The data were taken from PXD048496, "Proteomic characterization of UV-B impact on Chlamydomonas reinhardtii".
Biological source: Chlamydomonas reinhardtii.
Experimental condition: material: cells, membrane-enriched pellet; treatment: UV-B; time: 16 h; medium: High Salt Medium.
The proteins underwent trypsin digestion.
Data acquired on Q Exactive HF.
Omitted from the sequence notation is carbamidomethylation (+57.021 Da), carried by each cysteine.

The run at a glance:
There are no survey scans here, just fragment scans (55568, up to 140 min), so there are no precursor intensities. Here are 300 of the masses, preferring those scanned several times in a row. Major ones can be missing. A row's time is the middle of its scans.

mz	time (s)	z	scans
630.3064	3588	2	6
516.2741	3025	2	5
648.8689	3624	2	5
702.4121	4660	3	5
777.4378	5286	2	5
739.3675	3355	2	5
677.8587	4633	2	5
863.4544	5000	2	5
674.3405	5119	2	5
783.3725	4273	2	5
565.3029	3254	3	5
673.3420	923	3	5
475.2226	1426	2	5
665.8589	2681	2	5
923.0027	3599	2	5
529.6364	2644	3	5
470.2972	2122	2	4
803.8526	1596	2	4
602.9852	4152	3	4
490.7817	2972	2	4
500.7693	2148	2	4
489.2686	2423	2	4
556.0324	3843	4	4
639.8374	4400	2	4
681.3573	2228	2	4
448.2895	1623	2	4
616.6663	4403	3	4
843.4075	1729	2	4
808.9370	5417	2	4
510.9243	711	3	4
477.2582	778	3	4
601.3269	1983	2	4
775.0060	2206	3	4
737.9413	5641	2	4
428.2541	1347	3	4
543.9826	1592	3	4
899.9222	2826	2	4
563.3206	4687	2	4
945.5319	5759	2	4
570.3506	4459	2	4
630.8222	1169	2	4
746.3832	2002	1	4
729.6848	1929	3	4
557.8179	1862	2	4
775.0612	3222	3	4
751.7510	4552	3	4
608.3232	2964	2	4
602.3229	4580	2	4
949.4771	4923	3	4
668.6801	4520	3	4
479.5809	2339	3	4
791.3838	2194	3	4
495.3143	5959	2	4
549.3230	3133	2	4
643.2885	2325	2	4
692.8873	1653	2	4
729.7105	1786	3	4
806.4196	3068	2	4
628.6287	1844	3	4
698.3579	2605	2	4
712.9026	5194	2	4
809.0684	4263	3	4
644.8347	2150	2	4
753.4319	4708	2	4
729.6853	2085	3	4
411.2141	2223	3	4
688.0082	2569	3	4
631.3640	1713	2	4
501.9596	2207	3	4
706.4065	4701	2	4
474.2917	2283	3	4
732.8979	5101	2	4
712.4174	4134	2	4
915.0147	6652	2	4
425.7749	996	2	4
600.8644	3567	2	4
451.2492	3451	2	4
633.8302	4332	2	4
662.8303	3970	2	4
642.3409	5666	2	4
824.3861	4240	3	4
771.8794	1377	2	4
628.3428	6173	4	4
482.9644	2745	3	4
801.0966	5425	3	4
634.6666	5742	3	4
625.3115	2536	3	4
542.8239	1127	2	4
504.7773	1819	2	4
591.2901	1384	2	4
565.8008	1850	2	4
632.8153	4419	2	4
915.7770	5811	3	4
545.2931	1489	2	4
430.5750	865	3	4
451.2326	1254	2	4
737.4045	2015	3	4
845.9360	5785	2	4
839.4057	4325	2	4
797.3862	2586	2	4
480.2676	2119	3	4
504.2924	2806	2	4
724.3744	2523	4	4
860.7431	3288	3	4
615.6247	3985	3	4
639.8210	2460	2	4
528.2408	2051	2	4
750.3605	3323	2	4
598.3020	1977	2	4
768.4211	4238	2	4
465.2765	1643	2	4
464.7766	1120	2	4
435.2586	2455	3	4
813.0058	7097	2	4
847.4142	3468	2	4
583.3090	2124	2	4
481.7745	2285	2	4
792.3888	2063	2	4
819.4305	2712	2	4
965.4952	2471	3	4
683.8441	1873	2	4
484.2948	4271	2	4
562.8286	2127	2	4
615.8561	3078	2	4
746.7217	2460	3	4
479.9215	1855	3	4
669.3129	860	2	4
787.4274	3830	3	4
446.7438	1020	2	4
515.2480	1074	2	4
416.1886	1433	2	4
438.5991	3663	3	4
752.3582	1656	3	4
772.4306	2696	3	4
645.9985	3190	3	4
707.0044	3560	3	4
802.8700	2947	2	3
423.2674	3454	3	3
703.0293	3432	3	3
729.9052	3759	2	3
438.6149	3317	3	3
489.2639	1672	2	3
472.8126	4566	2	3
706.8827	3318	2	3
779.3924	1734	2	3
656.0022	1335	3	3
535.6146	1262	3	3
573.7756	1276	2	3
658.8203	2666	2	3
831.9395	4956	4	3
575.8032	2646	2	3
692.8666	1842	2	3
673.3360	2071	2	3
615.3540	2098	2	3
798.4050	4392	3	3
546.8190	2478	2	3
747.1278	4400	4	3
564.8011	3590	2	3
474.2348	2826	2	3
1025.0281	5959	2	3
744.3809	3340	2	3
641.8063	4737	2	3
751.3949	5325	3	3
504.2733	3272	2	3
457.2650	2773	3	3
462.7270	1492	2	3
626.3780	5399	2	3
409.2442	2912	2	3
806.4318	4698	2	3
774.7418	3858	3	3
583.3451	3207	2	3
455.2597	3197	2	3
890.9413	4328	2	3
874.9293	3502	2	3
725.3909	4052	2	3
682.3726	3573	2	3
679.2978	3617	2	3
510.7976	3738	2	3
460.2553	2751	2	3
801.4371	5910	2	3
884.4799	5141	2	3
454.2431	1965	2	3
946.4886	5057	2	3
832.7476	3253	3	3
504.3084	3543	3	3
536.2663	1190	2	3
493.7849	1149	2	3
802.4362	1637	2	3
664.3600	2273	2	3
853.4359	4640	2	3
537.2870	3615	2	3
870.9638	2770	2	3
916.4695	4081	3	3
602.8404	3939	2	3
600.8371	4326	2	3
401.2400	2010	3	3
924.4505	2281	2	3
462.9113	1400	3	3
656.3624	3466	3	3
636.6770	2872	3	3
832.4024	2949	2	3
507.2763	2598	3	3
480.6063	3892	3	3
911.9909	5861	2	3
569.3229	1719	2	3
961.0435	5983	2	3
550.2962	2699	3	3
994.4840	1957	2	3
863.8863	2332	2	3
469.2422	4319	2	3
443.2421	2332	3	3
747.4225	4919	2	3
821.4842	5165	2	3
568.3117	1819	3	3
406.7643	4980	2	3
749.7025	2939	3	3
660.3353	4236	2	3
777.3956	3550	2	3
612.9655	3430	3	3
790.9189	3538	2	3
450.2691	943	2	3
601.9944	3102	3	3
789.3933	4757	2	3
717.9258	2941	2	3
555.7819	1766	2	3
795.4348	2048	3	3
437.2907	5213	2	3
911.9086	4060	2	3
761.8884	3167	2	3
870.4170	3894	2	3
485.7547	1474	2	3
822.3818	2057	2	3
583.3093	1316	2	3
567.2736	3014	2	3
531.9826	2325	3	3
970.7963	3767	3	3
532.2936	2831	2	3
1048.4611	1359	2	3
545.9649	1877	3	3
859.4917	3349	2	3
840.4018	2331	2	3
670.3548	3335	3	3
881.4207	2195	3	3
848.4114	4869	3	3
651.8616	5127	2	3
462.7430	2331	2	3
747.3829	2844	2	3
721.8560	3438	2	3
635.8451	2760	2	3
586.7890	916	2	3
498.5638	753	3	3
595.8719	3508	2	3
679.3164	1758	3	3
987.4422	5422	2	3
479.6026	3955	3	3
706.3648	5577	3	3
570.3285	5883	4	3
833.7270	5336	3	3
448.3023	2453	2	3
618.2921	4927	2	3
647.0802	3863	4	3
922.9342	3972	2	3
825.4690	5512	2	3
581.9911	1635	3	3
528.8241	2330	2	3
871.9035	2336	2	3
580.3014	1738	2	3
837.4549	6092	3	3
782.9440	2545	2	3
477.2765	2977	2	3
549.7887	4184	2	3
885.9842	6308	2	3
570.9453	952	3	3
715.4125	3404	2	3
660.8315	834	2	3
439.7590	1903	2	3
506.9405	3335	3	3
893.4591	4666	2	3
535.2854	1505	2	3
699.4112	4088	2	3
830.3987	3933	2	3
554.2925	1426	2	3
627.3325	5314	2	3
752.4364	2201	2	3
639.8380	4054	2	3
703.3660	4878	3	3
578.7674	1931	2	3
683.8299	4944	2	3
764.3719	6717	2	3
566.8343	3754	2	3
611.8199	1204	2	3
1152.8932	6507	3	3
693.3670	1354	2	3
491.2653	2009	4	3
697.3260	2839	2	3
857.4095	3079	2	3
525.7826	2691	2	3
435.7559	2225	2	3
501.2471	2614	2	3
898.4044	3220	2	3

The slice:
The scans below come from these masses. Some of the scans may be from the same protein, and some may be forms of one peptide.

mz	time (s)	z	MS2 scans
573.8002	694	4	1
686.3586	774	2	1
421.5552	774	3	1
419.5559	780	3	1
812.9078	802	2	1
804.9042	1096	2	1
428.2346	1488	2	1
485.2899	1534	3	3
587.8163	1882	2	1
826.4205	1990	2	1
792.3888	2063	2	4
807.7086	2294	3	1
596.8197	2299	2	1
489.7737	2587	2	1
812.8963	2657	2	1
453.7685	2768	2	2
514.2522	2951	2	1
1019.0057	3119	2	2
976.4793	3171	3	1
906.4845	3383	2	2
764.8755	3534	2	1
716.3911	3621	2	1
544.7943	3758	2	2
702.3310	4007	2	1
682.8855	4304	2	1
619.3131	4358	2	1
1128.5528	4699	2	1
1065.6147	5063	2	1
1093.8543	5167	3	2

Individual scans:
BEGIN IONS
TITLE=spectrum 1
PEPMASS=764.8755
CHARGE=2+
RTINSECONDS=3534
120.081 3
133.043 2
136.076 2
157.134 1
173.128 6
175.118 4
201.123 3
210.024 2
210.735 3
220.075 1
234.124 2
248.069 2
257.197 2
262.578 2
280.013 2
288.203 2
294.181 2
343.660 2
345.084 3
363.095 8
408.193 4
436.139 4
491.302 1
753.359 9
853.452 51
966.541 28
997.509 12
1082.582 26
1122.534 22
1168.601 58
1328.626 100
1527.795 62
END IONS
Sequence: TVCSDLSPFYLAR (good, 90%)
From: Methyltransferase type 11 domain-containing protein (CHLRE_06g286350v5, A0A2K3DQ49)
Assignments: imm. F 120.08, imm. C(cam) 133.04, imm. Y 136.08, a2 173.13, y1 175.12, b2 201.12, int CS-CO 220.08, int CS 248.07, int CSD-H2O 345.08, int CSD 363.10, int PFY 408.19, y7 853.45, y8 966.54, y10 1168.60, y11 1328.63

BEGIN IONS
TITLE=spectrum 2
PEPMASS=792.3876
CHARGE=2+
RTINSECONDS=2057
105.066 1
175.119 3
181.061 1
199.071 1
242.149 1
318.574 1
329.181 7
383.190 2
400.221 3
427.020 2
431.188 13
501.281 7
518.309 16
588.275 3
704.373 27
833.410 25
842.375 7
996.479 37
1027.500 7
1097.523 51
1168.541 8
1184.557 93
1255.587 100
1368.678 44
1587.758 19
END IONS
Sequence: SQLASTYEGEPFVR (firm, 99%)
From: Probable N-acetyl-gamma-glutamyl-phosphate reductase, chloroplastic (CHLRE_03g146187v5, A8J2X6)
Assignments: y1 175.12, b2-NH3 199.07, int QL 242.15, b3 329.18, b4-NH3 383.19, b4 400.22, y4-NH3 501.28, y4 518.31, y6 704.37, y7 833.41, y8 996.48, y9 1097.52, y10 1184.56, y11 1255.59, y12 1368.68

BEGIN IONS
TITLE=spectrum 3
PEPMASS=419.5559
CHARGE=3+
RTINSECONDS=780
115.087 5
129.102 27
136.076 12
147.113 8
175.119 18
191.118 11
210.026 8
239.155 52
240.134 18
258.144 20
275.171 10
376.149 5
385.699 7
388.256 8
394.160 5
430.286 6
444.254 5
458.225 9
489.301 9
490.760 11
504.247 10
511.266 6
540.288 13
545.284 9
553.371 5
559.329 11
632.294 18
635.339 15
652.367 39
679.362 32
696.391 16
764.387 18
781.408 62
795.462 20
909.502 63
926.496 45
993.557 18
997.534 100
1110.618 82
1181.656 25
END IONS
Sequence: FAEKEYTIQK (firm, 99%)
From: Eukaryotic translation initiation factor 3 subunit B (CHLRE_03g190100v5, A8IRV6)
Assignments: y1-H2O 129.10, imm. Y 136.08, y1 147.11, a2 191.12, y2-NH3 258.14, y2 275.17, int EYT-H2O 376.15, y3 388.26, int EYT 394.16, int AEKE 458.23, y4 489.30, y8-NH3^2 511.27, y5-NH3 635.34, y5 652.37, y6-NH3 764.39, y6 781.41, y7 909.50
Probable co-eluting peptide: AALAMVHEVRR, 3+, precursor 418.24. Ions: y1 175.12, y3 430.29, y4 559.33, y5 696.39, y6 795.46, y7 926.50, y8 997.53, y9 1110.62, y10 1181.66

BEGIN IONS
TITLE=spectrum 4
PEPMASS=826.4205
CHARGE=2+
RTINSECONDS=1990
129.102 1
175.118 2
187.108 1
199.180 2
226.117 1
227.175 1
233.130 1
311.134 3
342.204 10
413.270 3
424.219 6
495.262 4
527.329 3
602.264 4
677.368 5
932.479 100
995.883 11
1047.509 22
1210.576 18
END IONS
Sequence: ILDVYDPASTGAATTR with an M+1 precursor (good, 90%)
From: Peptidase S8/S53 domain-containing protein (CHLRE_16g685250v5, A0A2K3CUS3)
Assignments: y1 175.12, a2 199.18, b2 227.18, b3 342.20, y7 677.37, y10 932.48, y11 1047.51, y12 1210.58

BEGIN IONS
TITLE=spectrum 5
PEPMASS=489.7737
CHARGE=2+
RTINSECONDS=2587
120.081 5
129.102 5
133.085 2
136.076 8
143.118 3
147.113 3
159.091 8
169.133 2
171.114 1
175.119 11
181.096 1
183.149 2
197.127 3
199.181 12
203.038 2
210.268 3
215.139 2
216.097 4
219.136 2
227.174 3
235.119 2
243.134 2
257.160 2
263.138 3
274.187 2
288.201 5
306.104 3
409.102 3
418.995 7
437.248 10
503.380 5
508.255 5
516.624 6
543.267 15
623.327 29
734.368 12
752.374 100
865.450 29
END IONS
Sequence: IIEWYVR (firm, 99%)
From: Glutathione S-transferase (CHLRE_15g636750v5, A0A2K3CWI2)
Assignments: imm. Y 136.08, imm. W 159.09, y1 175.12, a2 199.18, int IE-CO 215.14, b2 227.17, int IE 243.13, y2-NH3 257.16, int YV 263.14, y2 274.19, y3 437.25, y4 623.33, y5-H2O 734.37, y5 752.37, y6 865.45

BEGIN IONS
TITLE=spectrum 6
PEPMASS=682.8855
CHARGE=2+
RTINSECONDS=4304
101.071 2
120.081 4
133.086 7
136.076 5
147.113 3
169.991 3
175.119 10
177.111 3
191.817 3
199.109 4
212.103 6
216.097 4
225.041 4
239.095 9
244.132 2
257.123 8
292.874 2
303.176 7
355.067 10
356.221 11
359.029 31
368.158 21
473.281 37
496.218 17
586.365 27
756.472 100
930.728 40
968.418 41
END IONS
Sequence: [-17.0265]-QQQQLGLLGLAGR (firm, 99%)
From: NSG17 protein (NSG17, Q65Z16)
Assignments: imm. Q 101.07, y1 175.12, a2 212.10, int QQ 257.12, y3 303.18, b3 368.16, y5 473.28, b4 496.22, y6 586.37, y8 756.47

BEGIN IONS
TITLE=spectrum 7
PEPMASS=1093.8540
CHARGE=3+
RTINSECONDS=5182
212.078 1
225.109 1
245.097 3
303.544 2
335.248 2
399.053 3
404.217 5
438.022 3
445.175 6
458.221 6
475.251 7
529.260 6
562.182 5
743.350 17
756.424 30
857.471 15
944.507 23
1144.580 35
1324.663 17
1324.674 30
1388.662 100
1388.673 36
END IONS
Sequence: AVAESAVDVESYVDELDVPM[+15.9949]AESTPLAAAGEK (good, 90%)
From: Small ribosomal subunit protein uS10 domain-containing protein (CHLRE_03g195650v5, A8IWQ1)
Assignments: int PM[+15.9949] 245.10, y4 404.22, int PM[+15.9949]AE 445.18, b5 458.22, y5 475.25, b6 529.26, b8 743.35, y8 756.42, y9 857.47, y10 944.51, y12 1144.58, y14-CH4SO 1324.67, y14 1388.67

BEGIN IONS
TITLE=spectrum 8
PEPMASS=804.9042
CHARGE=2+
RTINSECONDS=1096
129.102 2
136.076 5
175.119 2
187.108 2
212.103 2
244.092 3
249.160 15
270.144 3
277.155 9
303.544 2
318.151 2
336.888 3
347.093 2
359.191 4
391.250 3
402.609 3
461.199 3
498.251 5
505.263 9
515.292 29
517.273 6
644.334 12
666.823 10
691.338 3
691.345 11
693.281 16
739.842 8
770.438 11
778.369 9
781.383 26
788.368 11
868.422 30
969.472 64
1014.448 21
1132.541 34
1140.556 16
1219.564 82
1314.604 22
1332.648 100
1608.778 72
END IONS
Sequence: YILSYTSHEPATAR (firm, 99%)
From: Eukaryotic translation initiation factor 3 subunit B (CHLRE_03g190100v5, A8IRV6)
Assignments: imm. Y 136.08, y1 175.12, a2 249.16, int PAT 270.14, b2 277.16, y5 515.29, y6 644.33, y12^2 666.82, y7 781.38, y8 868.42, y9 969.47, y10 1132.54, y11 1219.56, y12 1332.65

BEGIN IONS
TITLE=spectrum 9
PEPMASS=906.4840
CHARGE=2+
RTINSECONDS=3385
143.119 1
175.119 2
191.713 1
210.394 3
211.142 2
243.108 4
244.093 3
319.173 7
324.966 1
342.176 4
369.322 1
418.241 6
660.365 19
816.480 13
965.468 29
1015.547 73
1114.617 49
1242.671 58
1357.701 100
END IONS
Sequence: VAGNIDQVNQILEVGSR (firm, 99%)
From: COP9 signalosome complex subunit 2 (CHLRE_01g030800v5, A0A2K3E6P1)
Assignments: a2 143.12, y1 175.12, int NQ 243.11, int DQ 244.09, y3 319.17, b4 342.18, y4 418.24, y6 660.37, y9 1015.55, y10 1114.62, y11 1242.67, y12 1357.70

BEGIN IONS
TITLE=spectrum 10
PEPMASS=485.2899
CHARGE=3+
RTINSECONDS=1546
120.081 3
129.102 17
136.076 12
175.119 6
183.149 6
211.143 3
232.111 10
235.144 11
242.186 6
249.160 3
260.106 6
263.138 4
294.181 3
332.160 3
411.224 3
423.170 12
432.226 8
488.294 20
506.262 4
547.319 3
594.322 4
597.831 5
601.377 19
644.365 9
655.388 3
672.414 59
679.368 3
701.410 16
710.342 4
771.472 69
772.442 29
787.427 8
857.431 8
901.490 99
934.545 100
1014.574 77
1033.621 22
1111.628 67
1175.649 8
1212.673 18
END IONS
Sequence: LKTPLEALRPGMK (firm, 99%)
From: Ribosomal protein S1 homologue (S1, Q70DX8)
Assignments: y1-H2O 129.10, int PL-CO 183.15, int PL 211.14, b2 242.19, int PLEA 411.22, y4 432.23, y11-H2O^2 597.83, y6 701.41, y7 772.44, y8 901.49, y9 1014.57, y10 1111.63, y11 1212.67

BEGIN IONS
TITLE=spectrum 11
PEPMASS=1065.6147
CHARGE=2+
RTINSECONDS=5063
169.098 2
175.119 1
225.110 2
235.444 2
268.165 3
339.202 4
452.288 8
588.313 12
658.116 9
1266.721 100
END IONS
Sequence: LLPAVAIDAPAVLAQVPSTQR (tentative, 60%) / other (tentative, 40%)
From: Fungal lipase-like domain-containing protein (CHLRE_03g155250v5, A0A2K3DVY9), if the peptide is right
Assignments: int PA 169.10, y1 175.12, int PAV 268.17, int PAVA 339.20, int PAVAI 452.29, y5 588.31, y12 1266.72

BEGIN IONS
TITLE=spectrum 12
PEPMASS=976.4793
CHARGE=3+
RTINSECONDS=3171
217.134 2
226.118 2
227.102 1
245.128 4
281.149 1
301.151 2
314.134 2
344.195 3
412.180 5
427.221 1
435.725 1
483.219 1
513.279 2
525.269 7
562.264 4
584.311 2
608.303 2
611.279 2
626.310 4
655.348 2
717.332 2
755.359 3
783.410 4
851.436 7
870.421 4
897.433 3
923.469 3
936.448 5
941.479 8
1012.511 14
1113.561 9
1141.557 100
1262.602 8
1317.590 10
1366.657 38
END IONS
Sequence: RVEQAAQSAAEPQPDTLGAAPEGQPFVY (good, 90%)
From: Ribosomal protein S1 homologue (S1, Q70DX8)
Assignments: int PF-CO 217.13, int PQ 226.12, int EP 227.10, int PF 245.13, y2 281.15, int PDT 314.13, int PFV 344.20, int PEGQ 412.18, int PDTL 427.22, b8^2 435.73, b4 513.28, y4 525.27, b5 584.31, b6 655.35, b7 783.41, b9-H2O 923.47, y8 936.45, b9 941.48, b10 1012.51, a11 1113.56, b11 1141.56, b13 1366.66

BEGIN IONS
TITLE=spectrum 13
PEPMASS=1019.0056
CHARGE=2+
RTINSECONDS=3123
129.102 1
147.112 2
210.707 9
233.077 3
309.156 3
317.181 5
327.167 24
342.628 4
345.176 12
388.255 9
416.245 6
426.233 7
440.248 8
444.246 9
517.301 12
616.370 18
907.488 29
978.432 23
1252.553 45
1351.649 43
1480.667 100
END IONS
Sequence: VSGTVIEVDDDGAYVEIGAK (firm, 99%)
From: Ribosomal protein S1 homologue (S1, Q70DX8)
Assignments: y1-H2O 129.10, y1 147.11, a4 317.18, b4-H2O 327.17, b4 345.18, y4 388.26, b5-H2O 426.23, b5 444.25, y5 517.30, y6 616.37, y9 907.49, y12 1252.55, y13 1351.65, y14 1480.67

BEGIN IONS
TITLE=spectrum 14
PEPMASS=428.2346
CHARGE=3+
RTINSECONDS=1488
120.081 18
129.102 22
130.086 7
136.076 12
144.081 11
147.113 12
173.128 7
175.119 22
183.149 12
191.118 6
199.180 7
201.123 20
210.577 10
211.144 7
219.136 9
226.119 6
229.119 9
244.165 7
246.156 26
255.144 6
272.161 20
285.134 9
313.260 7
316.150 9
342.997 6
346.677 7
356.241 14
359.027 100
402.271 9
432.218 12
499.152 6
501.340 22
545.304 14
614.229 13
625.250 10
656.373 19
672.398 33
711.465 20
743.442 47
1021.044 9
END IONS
Sequence: not identified

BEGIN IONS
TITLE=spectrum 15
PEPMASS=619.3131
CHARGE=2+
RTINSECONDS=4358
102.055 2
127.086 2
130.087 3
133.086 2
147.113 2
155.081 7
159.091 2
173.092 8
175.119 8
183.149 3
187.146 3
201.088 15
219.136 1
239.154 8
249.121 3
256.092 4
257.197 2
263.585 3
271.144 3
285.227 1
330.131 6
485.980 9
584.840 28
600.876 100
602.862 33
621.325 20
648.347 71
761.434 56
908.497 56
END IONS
Sequence: AEEFLSSWLR (firm, 99%)
From: NADP-dependent oxidoreductase domain-containing protein (CHLRE_17g730700v5, A0A2K3CQY2)
Assignments: imm. E 102.06, imm. W 159.09, a2 173.09, y1 175.12, b2 201.09, b3 330.13, y5 648.35, y6 761.43, y7 908.50

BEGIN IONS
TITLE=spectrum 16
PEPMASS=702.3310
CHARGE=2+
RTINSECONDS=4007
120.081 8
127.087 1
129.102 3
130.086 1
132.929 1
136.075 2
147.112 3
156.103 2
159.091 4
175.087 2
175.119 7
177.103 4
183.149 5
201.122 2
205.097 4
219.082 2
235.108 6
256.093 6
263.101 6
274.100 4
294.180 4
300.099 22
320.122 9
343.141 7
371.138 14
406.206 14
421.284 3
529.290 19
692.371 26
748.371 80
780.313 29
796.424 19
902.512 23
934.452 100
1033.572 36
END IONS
Sequence: [-17.0265]-QGMAVWGGPNFTR (good, 90%)
From: Eukaryotic translation initiation factor 3 subunit B (CHLRE_03g190100v5, A8IRV6)
Assignments: imm. F 120.08, imm. W 159.09, y1 175.12, b3 300.10, a4 343.14, b4 371.14, y3-NH3 406.21, y7 748.37, y8 934.45

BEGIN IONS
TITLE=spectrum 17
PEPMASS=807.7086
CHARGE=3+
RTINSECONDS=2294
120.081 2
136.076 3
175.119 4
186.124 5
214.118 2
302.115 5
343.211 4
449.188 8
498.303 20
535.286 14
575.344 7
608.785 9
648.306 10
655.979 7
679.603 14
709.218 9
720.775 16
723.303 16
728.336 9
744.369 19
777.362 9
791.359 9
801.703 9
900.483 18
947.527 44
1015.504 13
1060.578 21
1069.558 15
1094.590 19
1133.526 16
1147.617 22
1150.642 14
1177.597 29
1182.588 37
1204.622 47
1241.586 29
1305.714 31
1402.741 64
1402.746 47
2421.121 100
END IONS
Sequence: unidentified

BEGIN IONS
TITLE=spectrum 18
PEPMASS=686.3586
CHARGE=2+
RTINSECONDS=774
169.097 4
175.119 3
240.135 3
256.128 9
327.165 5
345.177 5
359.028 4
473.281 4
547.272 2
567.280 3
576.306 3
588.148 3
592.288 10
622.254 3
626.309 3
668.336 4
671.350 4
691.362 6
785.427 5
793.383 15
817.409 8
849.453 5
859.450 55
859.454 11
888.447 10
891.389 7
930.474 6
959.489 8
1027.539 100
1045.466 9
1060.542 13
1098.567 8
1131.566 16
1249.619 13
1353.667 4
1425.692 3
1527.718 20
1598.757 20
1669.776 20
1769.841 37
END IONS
Sequence: TATAPAPAVSAAESK (good, 90%)
From: Syntaxin 6 (CHLRE_06g290100v5, Q8S4W5)
Assignments: b3-H2O 256.13, b4-H2O 327.17, b4 345.18, y6 592.29, y7 691.36, b10-H2O 849.45, y9 859.45, y10 930.47, y11 1027.54, y12 1098.57
Probable co-eluting peptide: APAATAASAADGAVAR, 2+, precursor 685.86. Ions: b2 169.10, y1 175.12, b3 240.14, y5 473.28, y9 817.41, y10 888.45, y11 959.49, y13 1131.57

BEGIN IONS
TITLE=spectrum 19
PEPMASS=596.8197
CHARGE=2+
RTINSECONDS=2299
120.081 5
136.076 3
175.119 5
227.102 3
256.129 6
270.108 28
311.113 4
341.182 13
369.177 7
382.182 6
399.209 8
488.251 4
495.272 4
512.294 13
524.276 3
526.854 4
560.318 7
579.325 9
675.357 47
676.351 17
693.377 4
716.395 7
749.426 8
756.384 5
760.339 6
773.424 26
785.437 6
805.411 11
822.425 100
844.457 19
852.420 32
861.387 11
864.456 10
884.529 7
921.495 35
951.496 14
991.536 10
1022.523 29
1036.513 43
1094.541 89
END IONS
Sequence: [+27.9949]-VQQLYIASSR (speculative, 20%) / AVLGLDSAGYAR (speculative, 10%) / other (fair, 70%)
From: ABC transporter, multidrug resistance associated protein (CHLRE_03g174050v5, A0A2K3DX98), if the peptide is right
Assignments, assuming the first: imm. Y 136.08, y1 175.12, b2 256.13, y9-H2O^2 524.28, b6-NH3 756.38, b6 773.42, b7 844.46

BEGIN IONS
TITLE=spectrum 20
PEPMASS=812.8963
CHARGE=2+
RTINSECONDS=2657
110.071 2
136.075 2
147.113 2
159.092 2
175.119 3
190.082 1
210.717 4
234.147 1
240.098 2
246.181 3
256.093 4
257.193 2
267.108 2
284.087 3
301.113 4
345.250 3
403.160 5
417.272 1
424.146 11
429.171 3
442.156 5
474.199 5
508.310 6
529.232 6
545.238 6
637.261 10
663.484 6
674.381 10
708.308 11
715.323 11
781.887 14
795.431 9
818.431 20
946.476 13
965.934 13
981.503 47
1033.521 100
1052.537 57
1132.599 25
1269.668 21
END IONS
Sequence: EGDTGLAACELYVVK (firm, 99%)
From: cGMP-dependent protein kinase (CL-PK2, Q9FXQ0)
Assignments: imm. Y 136.08, y1 147.11, y2 246.18, b3-H2O 284.09, y3 345.25, int CEL 403.16, b5-H2O 442.16, int ACEL 474.20, y4 508.31, b8 715.32, y8 981.50, y9 1052.54
Probable co-eluting peptide: DGQQYWVYEHVSQGSPTITSR, 3+, precursor 813.39. Ions: y1 175.12, b3 301.11, b4 429.17, y6 674.38, y8 818.43, y10 1033.52, y11 1132.60

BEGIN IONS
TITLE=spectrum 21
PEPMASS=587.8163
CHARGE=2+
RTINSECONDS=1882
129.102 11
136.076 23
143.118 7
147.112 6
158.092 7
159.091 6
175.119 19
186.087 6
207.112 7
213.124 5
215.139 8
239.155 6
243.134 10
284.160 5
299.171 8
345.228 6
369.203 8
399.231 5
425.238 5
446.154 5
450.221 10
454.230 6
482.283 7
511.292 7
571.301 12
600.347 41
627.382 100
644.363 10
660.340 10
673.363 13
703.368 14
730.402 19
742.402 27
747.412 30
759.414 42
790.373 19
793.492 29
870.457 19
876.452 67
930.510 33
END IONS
Sequence: NAIEFPGTAVR (firm, 99%)
From: Peptidase S8/S53 domain-containing protein (CHLRE_16g685250v5, A0A2K3CUS3)
Assignments: a2 158.09, y1 175.12, b2 186.09, b3 299.17, y3 345.23, y6 600.35, y7 747.41, y8 876.45

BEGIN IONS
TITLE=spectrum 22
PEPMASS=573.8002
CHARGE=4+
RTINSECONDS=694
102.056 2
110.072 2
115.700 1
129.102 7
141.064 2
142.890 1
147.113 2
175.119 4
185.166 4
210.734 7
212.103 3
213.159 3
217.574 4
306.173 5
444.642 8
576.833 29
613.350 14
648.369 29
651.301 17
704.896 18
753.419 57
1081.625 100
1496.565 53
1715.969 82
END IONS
Sequence: LVGGAASDDPNAAAPASAKPAAGRR with an M+1 precursor (good, 90%)
From: ABC transporter, multidrug resistance associated protein (CHLRE_03g174050v5, A0A2K3DX98)
Assignments: y1 175.12, a2 185.17, int PN 212.10, b2 213.16, y12^2 576.83, y15^2 704.90, y16^2 753.42, y11 1081.63

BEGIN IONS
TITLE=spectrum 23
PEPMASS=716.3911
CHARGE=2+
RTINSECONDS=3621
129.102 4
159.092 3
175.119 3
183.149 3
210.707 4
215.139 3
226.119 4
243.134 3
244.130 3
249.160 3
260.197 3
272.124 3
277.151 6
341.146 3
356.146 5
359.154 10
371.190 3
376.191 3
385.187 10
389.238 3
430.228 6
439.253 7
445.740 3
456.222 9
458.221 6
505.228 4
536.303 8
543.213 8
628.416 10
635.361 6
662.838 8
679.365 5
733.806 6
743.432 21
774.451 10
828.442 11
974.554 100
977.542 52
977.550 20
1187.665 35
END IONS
Sequence: DKDVPLEVFELK (firm, 99%)
From: Eukaryotic translation initiation factor 3 subunit B (CHLRE_03g190100v5, A8IRV6)
Assignments: y1-H2O 129.10, b2-H2O 226.12, b2 244.13, y2 260.20, b3-H2O 341.15, b3 359.15, y3 389.24, a4 430.23, y7^2 439.25, b4 458.22, int EVFE 505.23, y4 536.30, y8 974.55

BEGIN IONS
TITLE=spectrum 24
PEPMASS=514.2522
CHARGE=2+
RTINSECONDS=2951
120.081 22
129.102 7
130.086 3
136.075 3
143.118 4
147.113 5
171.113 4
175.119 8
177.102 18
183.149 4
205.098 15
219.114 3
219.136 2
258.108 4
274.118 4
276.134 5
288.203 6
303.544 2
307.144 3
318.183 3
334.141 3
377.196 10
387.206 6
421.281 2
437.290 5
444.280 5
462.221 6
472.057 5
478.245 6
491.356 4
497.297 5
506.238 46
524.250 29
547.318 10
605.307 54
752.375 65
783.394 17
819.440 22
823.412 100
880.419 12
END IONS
Sequence: GFAFVEMAR (good, 90%)
From: Eukaryotic translation initiation factor 3 subunit B (CHLRE_03g190100v5, A8IRV6)
Assignments: imm. F 120.08, y1 175.12, a2 177.10, b2 205.10, int FA 219.11, b3 276.13, int AFV 318.18, y3 377.20, y4 506.24, y5 605.31, y6 752.38, y7 823.41

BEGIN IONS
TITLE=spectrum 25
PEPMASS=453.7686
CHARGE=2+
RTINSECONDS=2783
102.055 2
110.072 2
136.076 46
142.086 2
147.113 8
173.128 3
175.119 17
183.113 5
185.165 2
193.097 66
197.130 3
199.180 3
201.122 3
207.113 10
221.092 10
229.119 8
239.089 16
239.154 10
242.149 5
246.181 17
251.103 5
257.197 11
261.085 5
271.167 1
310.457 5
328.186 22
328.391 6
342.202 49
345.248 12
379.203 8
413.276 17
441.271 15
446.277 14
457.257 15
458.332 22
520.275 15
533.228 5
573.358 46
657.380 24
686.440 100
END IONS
Sequence: GYLDLVVK (firm, 99%)
From: FAD-binding FR-type domain-containing protein (CHLRE_11g481126v5, A0A2K3D8R9)
Assignments: imm. Y 136.08, y1 147.11, a2 193.10, int LD-CO 201.12, b2 221.09, int LD 229.12, y2 246.18, int DLV 328.19, int LDL 342.20, y3 345.25, int LDLV 441.27, y4 458.33, y5 573.36, y6 686.44

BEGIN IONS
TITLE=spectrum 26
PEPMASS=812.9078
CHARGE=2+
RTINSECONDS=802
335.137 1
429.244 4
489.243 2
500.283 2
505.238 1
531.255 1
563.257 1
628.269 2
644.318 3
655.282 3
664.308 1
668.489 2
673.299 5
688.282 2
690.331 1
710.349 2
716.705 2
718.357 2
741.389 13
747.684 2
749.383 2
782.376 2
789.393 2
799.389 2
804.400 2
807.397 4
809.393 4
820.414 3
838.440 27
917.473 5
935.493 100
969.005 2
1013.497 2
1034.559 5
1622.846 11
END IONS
Sequence: GQAGYNVPPPGSAPNAK (good, 90%)
From: J domain-containing protein (CHLRE_04g213985v5, A0A2K3DT94)
Assignments: int GYN 335.14, y4 429.24, y5 500.28, b7-NH3 673.30, y8 741.39, parent-NH3^2 804.40, y9 838.44, y10-H2O 917.47, y10 935.49, y11 1034.56

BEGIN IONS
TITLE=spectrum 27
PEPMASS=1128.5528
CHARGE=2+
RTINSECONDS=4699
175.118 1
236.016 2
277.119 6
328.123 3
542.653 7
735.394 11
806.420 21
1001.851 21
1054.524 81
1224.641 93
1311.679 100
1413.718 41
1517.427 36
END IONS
Sequence: FELPDNQTSGIFTASCLVTR (good, 90%)
From: FAD-binding FR-type domain-containing protein (CHLRE_11g481126v5, A0A2K3D8R9)
Assignments: y1 175.12, b2 277.12, y6 735.39, y7 806.42, y9 1054.52, y11 1224.64, y12 1311.68

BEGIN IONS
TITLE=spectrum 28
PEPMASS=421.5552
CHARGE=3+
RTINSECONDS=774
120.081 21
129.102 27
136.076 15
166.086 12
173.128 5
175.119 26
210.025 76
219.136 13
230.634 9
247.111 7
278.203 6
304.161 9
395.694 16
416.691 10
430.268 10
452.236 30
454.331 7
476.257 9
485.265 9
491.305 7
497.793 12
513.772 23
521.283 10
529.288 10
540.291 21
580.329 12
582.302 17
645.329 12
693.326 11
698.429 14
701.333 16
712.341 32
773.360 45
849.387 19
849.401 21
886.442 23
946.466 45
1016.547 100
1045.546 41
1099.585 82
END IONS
Sequence: VM[+15.9949]ILSQDRER (firm, 99%)
From: Ribosomal protein S1 homologue (S1, Q70DX8)
Assignments: y1 175.12, y3^2 230.63, b2 247.11, y2 304.16, y6^2 395.69, y7^2 452.24, y6-NH3 773.36, y7-NH3 886.44, y8 1016.55, y9-CH4SO 1099.59

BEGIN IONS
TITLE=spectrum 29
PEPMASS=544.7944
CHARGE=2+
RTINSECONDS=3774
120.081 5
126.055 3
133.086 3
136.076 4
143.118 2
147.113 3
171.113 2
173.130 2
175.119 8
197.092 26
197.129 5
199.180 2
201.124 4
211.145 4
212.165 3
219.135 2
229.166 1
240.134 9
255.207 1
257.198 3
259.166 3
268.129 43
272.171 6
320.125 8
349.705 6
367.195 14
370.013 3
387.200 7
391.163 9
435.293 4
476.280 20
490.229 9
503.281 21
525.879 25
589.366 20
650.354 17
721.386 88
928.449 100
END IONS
Sequence: no confident match

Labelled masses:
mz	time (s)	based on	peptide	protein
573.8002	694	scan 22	LVGGAASDDPNAAAPASAKPAAGRR with an M+1 precursor	ABC transporter, multidrug resistance associated protein (A0A2K3DX98)
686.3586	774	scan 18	TATAPAPAVSAAESK	Syntaxin 6 (Q8S4W5)
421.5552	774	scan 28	VM[+15.9949]ILSQDRER	Ribosomal protein S1 homologue (Q70DX8)
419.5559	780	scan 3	FAEKEYTIQK	Eukaryotic translation initiation factor 3 subunit B (A8IRV6)
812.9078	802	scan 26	GQAGYNVPPPGSAPNAK	J domain-containing protein (A0A2K3DT94)
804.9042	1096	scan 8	YILSYTSHEPATAR	Eukaryotic translation initiation factor 3 subunit B (A8IRV6)
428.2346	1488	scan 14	no label	-
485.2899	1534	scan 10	LKTPLEALRPGMK	Ribosomal protein S1 homologue (Q70DX8)
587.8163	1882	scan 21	NAIEFPGTAVR	Peptidase S8/S53 domain-containing protein (A0A2K3CUS3)
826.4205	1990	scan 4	ILDVYDPASTGAATTR with an M+1 precursor	Peptidase S8/S53 domain-containing protein (A0A2K3CUS3)
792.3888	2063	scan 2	SQLASTYEGEPFVR	Probable N-acetyl-gamma-glutamyl-phosphate reductase, chloroplastic (A8J2X6)
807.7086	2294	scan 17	no label	-
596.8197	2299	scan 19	[+27.9949]-VQQLYIASSR (only a guess)	ABC transporter, multidrug resistance associated protein (A0A2K3DX98), if the peptide is right
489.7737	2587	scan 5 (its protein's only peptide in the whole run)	IIEWYVR	Glutathione S-transferase (A0A2K3CWI2) (rests on one peptide)
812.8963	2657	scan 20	EGDTGLAACELYVVK	CL-PK2
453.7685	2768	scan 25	GYLDLVVK	FAD-binding FR-type domain-containing protein (A0A2K3D8R9)
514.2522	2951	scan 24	GFAFVEMAR	Eukaryotic translation initiation factor 3 subunit B (A8IRV6)
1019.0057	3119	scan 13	VSGTVIEVDDDGAYVEIGAK	Ribosomal protein S1 homologue (Q70DX8)
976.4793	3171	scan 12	RVEQAAQSAAEPQPDTLGAAPEGQPFVY	Ribosomal protein S1 homologue (Q70DX8)
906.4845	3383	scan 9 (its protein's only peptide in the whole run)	VAGNIDQVNQILEVGSR	COP9 signalosome complex subunit 2 (A0A2K3E6P1) (rests on one peptide)
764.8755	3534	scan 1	TVCSDLSPFYLAR	Methyltransferase type 11 domain-containing protein (A0A2K3DQ49)
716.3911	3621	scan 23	DKDVPLEVFELK	Eukaryotic translation initiation factor 3 subunit B (A8IRV6)
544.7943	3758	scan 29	no label	-
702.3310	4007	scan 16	[-17.0265]-QGMAVWGGPNFTR	Eukaryotic translation initiation factor 3 subunit B (A8IRV6)
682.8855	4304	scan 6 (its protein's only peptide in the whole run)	[-17.0265]-QQQQLGLLGLAGR	NSG17 (rests on one peptide)
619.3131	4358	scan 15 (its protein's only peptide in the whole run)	AEEFLSSWLR	NADP-dependent oxidoreductase domain-containing protein (A0A2K3CQY2) (rests on one peptide)
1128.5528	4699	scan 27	FELPDNQTSGIFTASCLVTR	FAD-binding FR-type domain-containing protein (A0A2K3D8R9)
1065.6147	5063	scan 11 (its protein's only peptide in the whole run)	LLPAVAIDAPAVLAQVPSTQR (uncertain)	Fungal lipase-like domain-containing protein (A0A2K3DVY9), if the peptide is right (rests on one peptide)
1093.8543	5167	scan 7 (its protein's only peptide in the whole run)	AVAESAVDVESYVDELDVPM[+15.9949]AESTPLAAAGEK	Small ribosomal subunit protein uS10 domain-containing protein (A8IWQ1) (rests on one peptide)

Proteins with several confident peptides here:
- Scans 3, 8, 16, 23 and 24: 5 peptides of Eukaryotic translation initiation factor 3 subunit B (CHLRE_03g190100v5, A8IRV6). These scans cover residues 114-122, 241-253, 273-286, 455-466 and 692-701 of its 718 residues.
- Scans 4 and 21: 2 peptides of Peptidase S8/S53 domain-containing protein (CHLRE_16g685250v5, A0A2K3CUS3). These scans cover residues 849-864 and 1469-1479 of its 1532 residues.
- Scans 10, 12, 13 and 28: 4 peptides of Ribosomal protein S1 homologue (S1, Q70DX8). These scans cover residues 144-163, 178-190, 362-371 and 409-436 of its 436 residues.
- Scans 25 and 27: 2 peptides of FAD-binding FR-type domain-containing protein (CHLRE_11g481126v5, A0A2K3D8R9). These scans cover residues 77-96 and 125-132 of its 249 residues.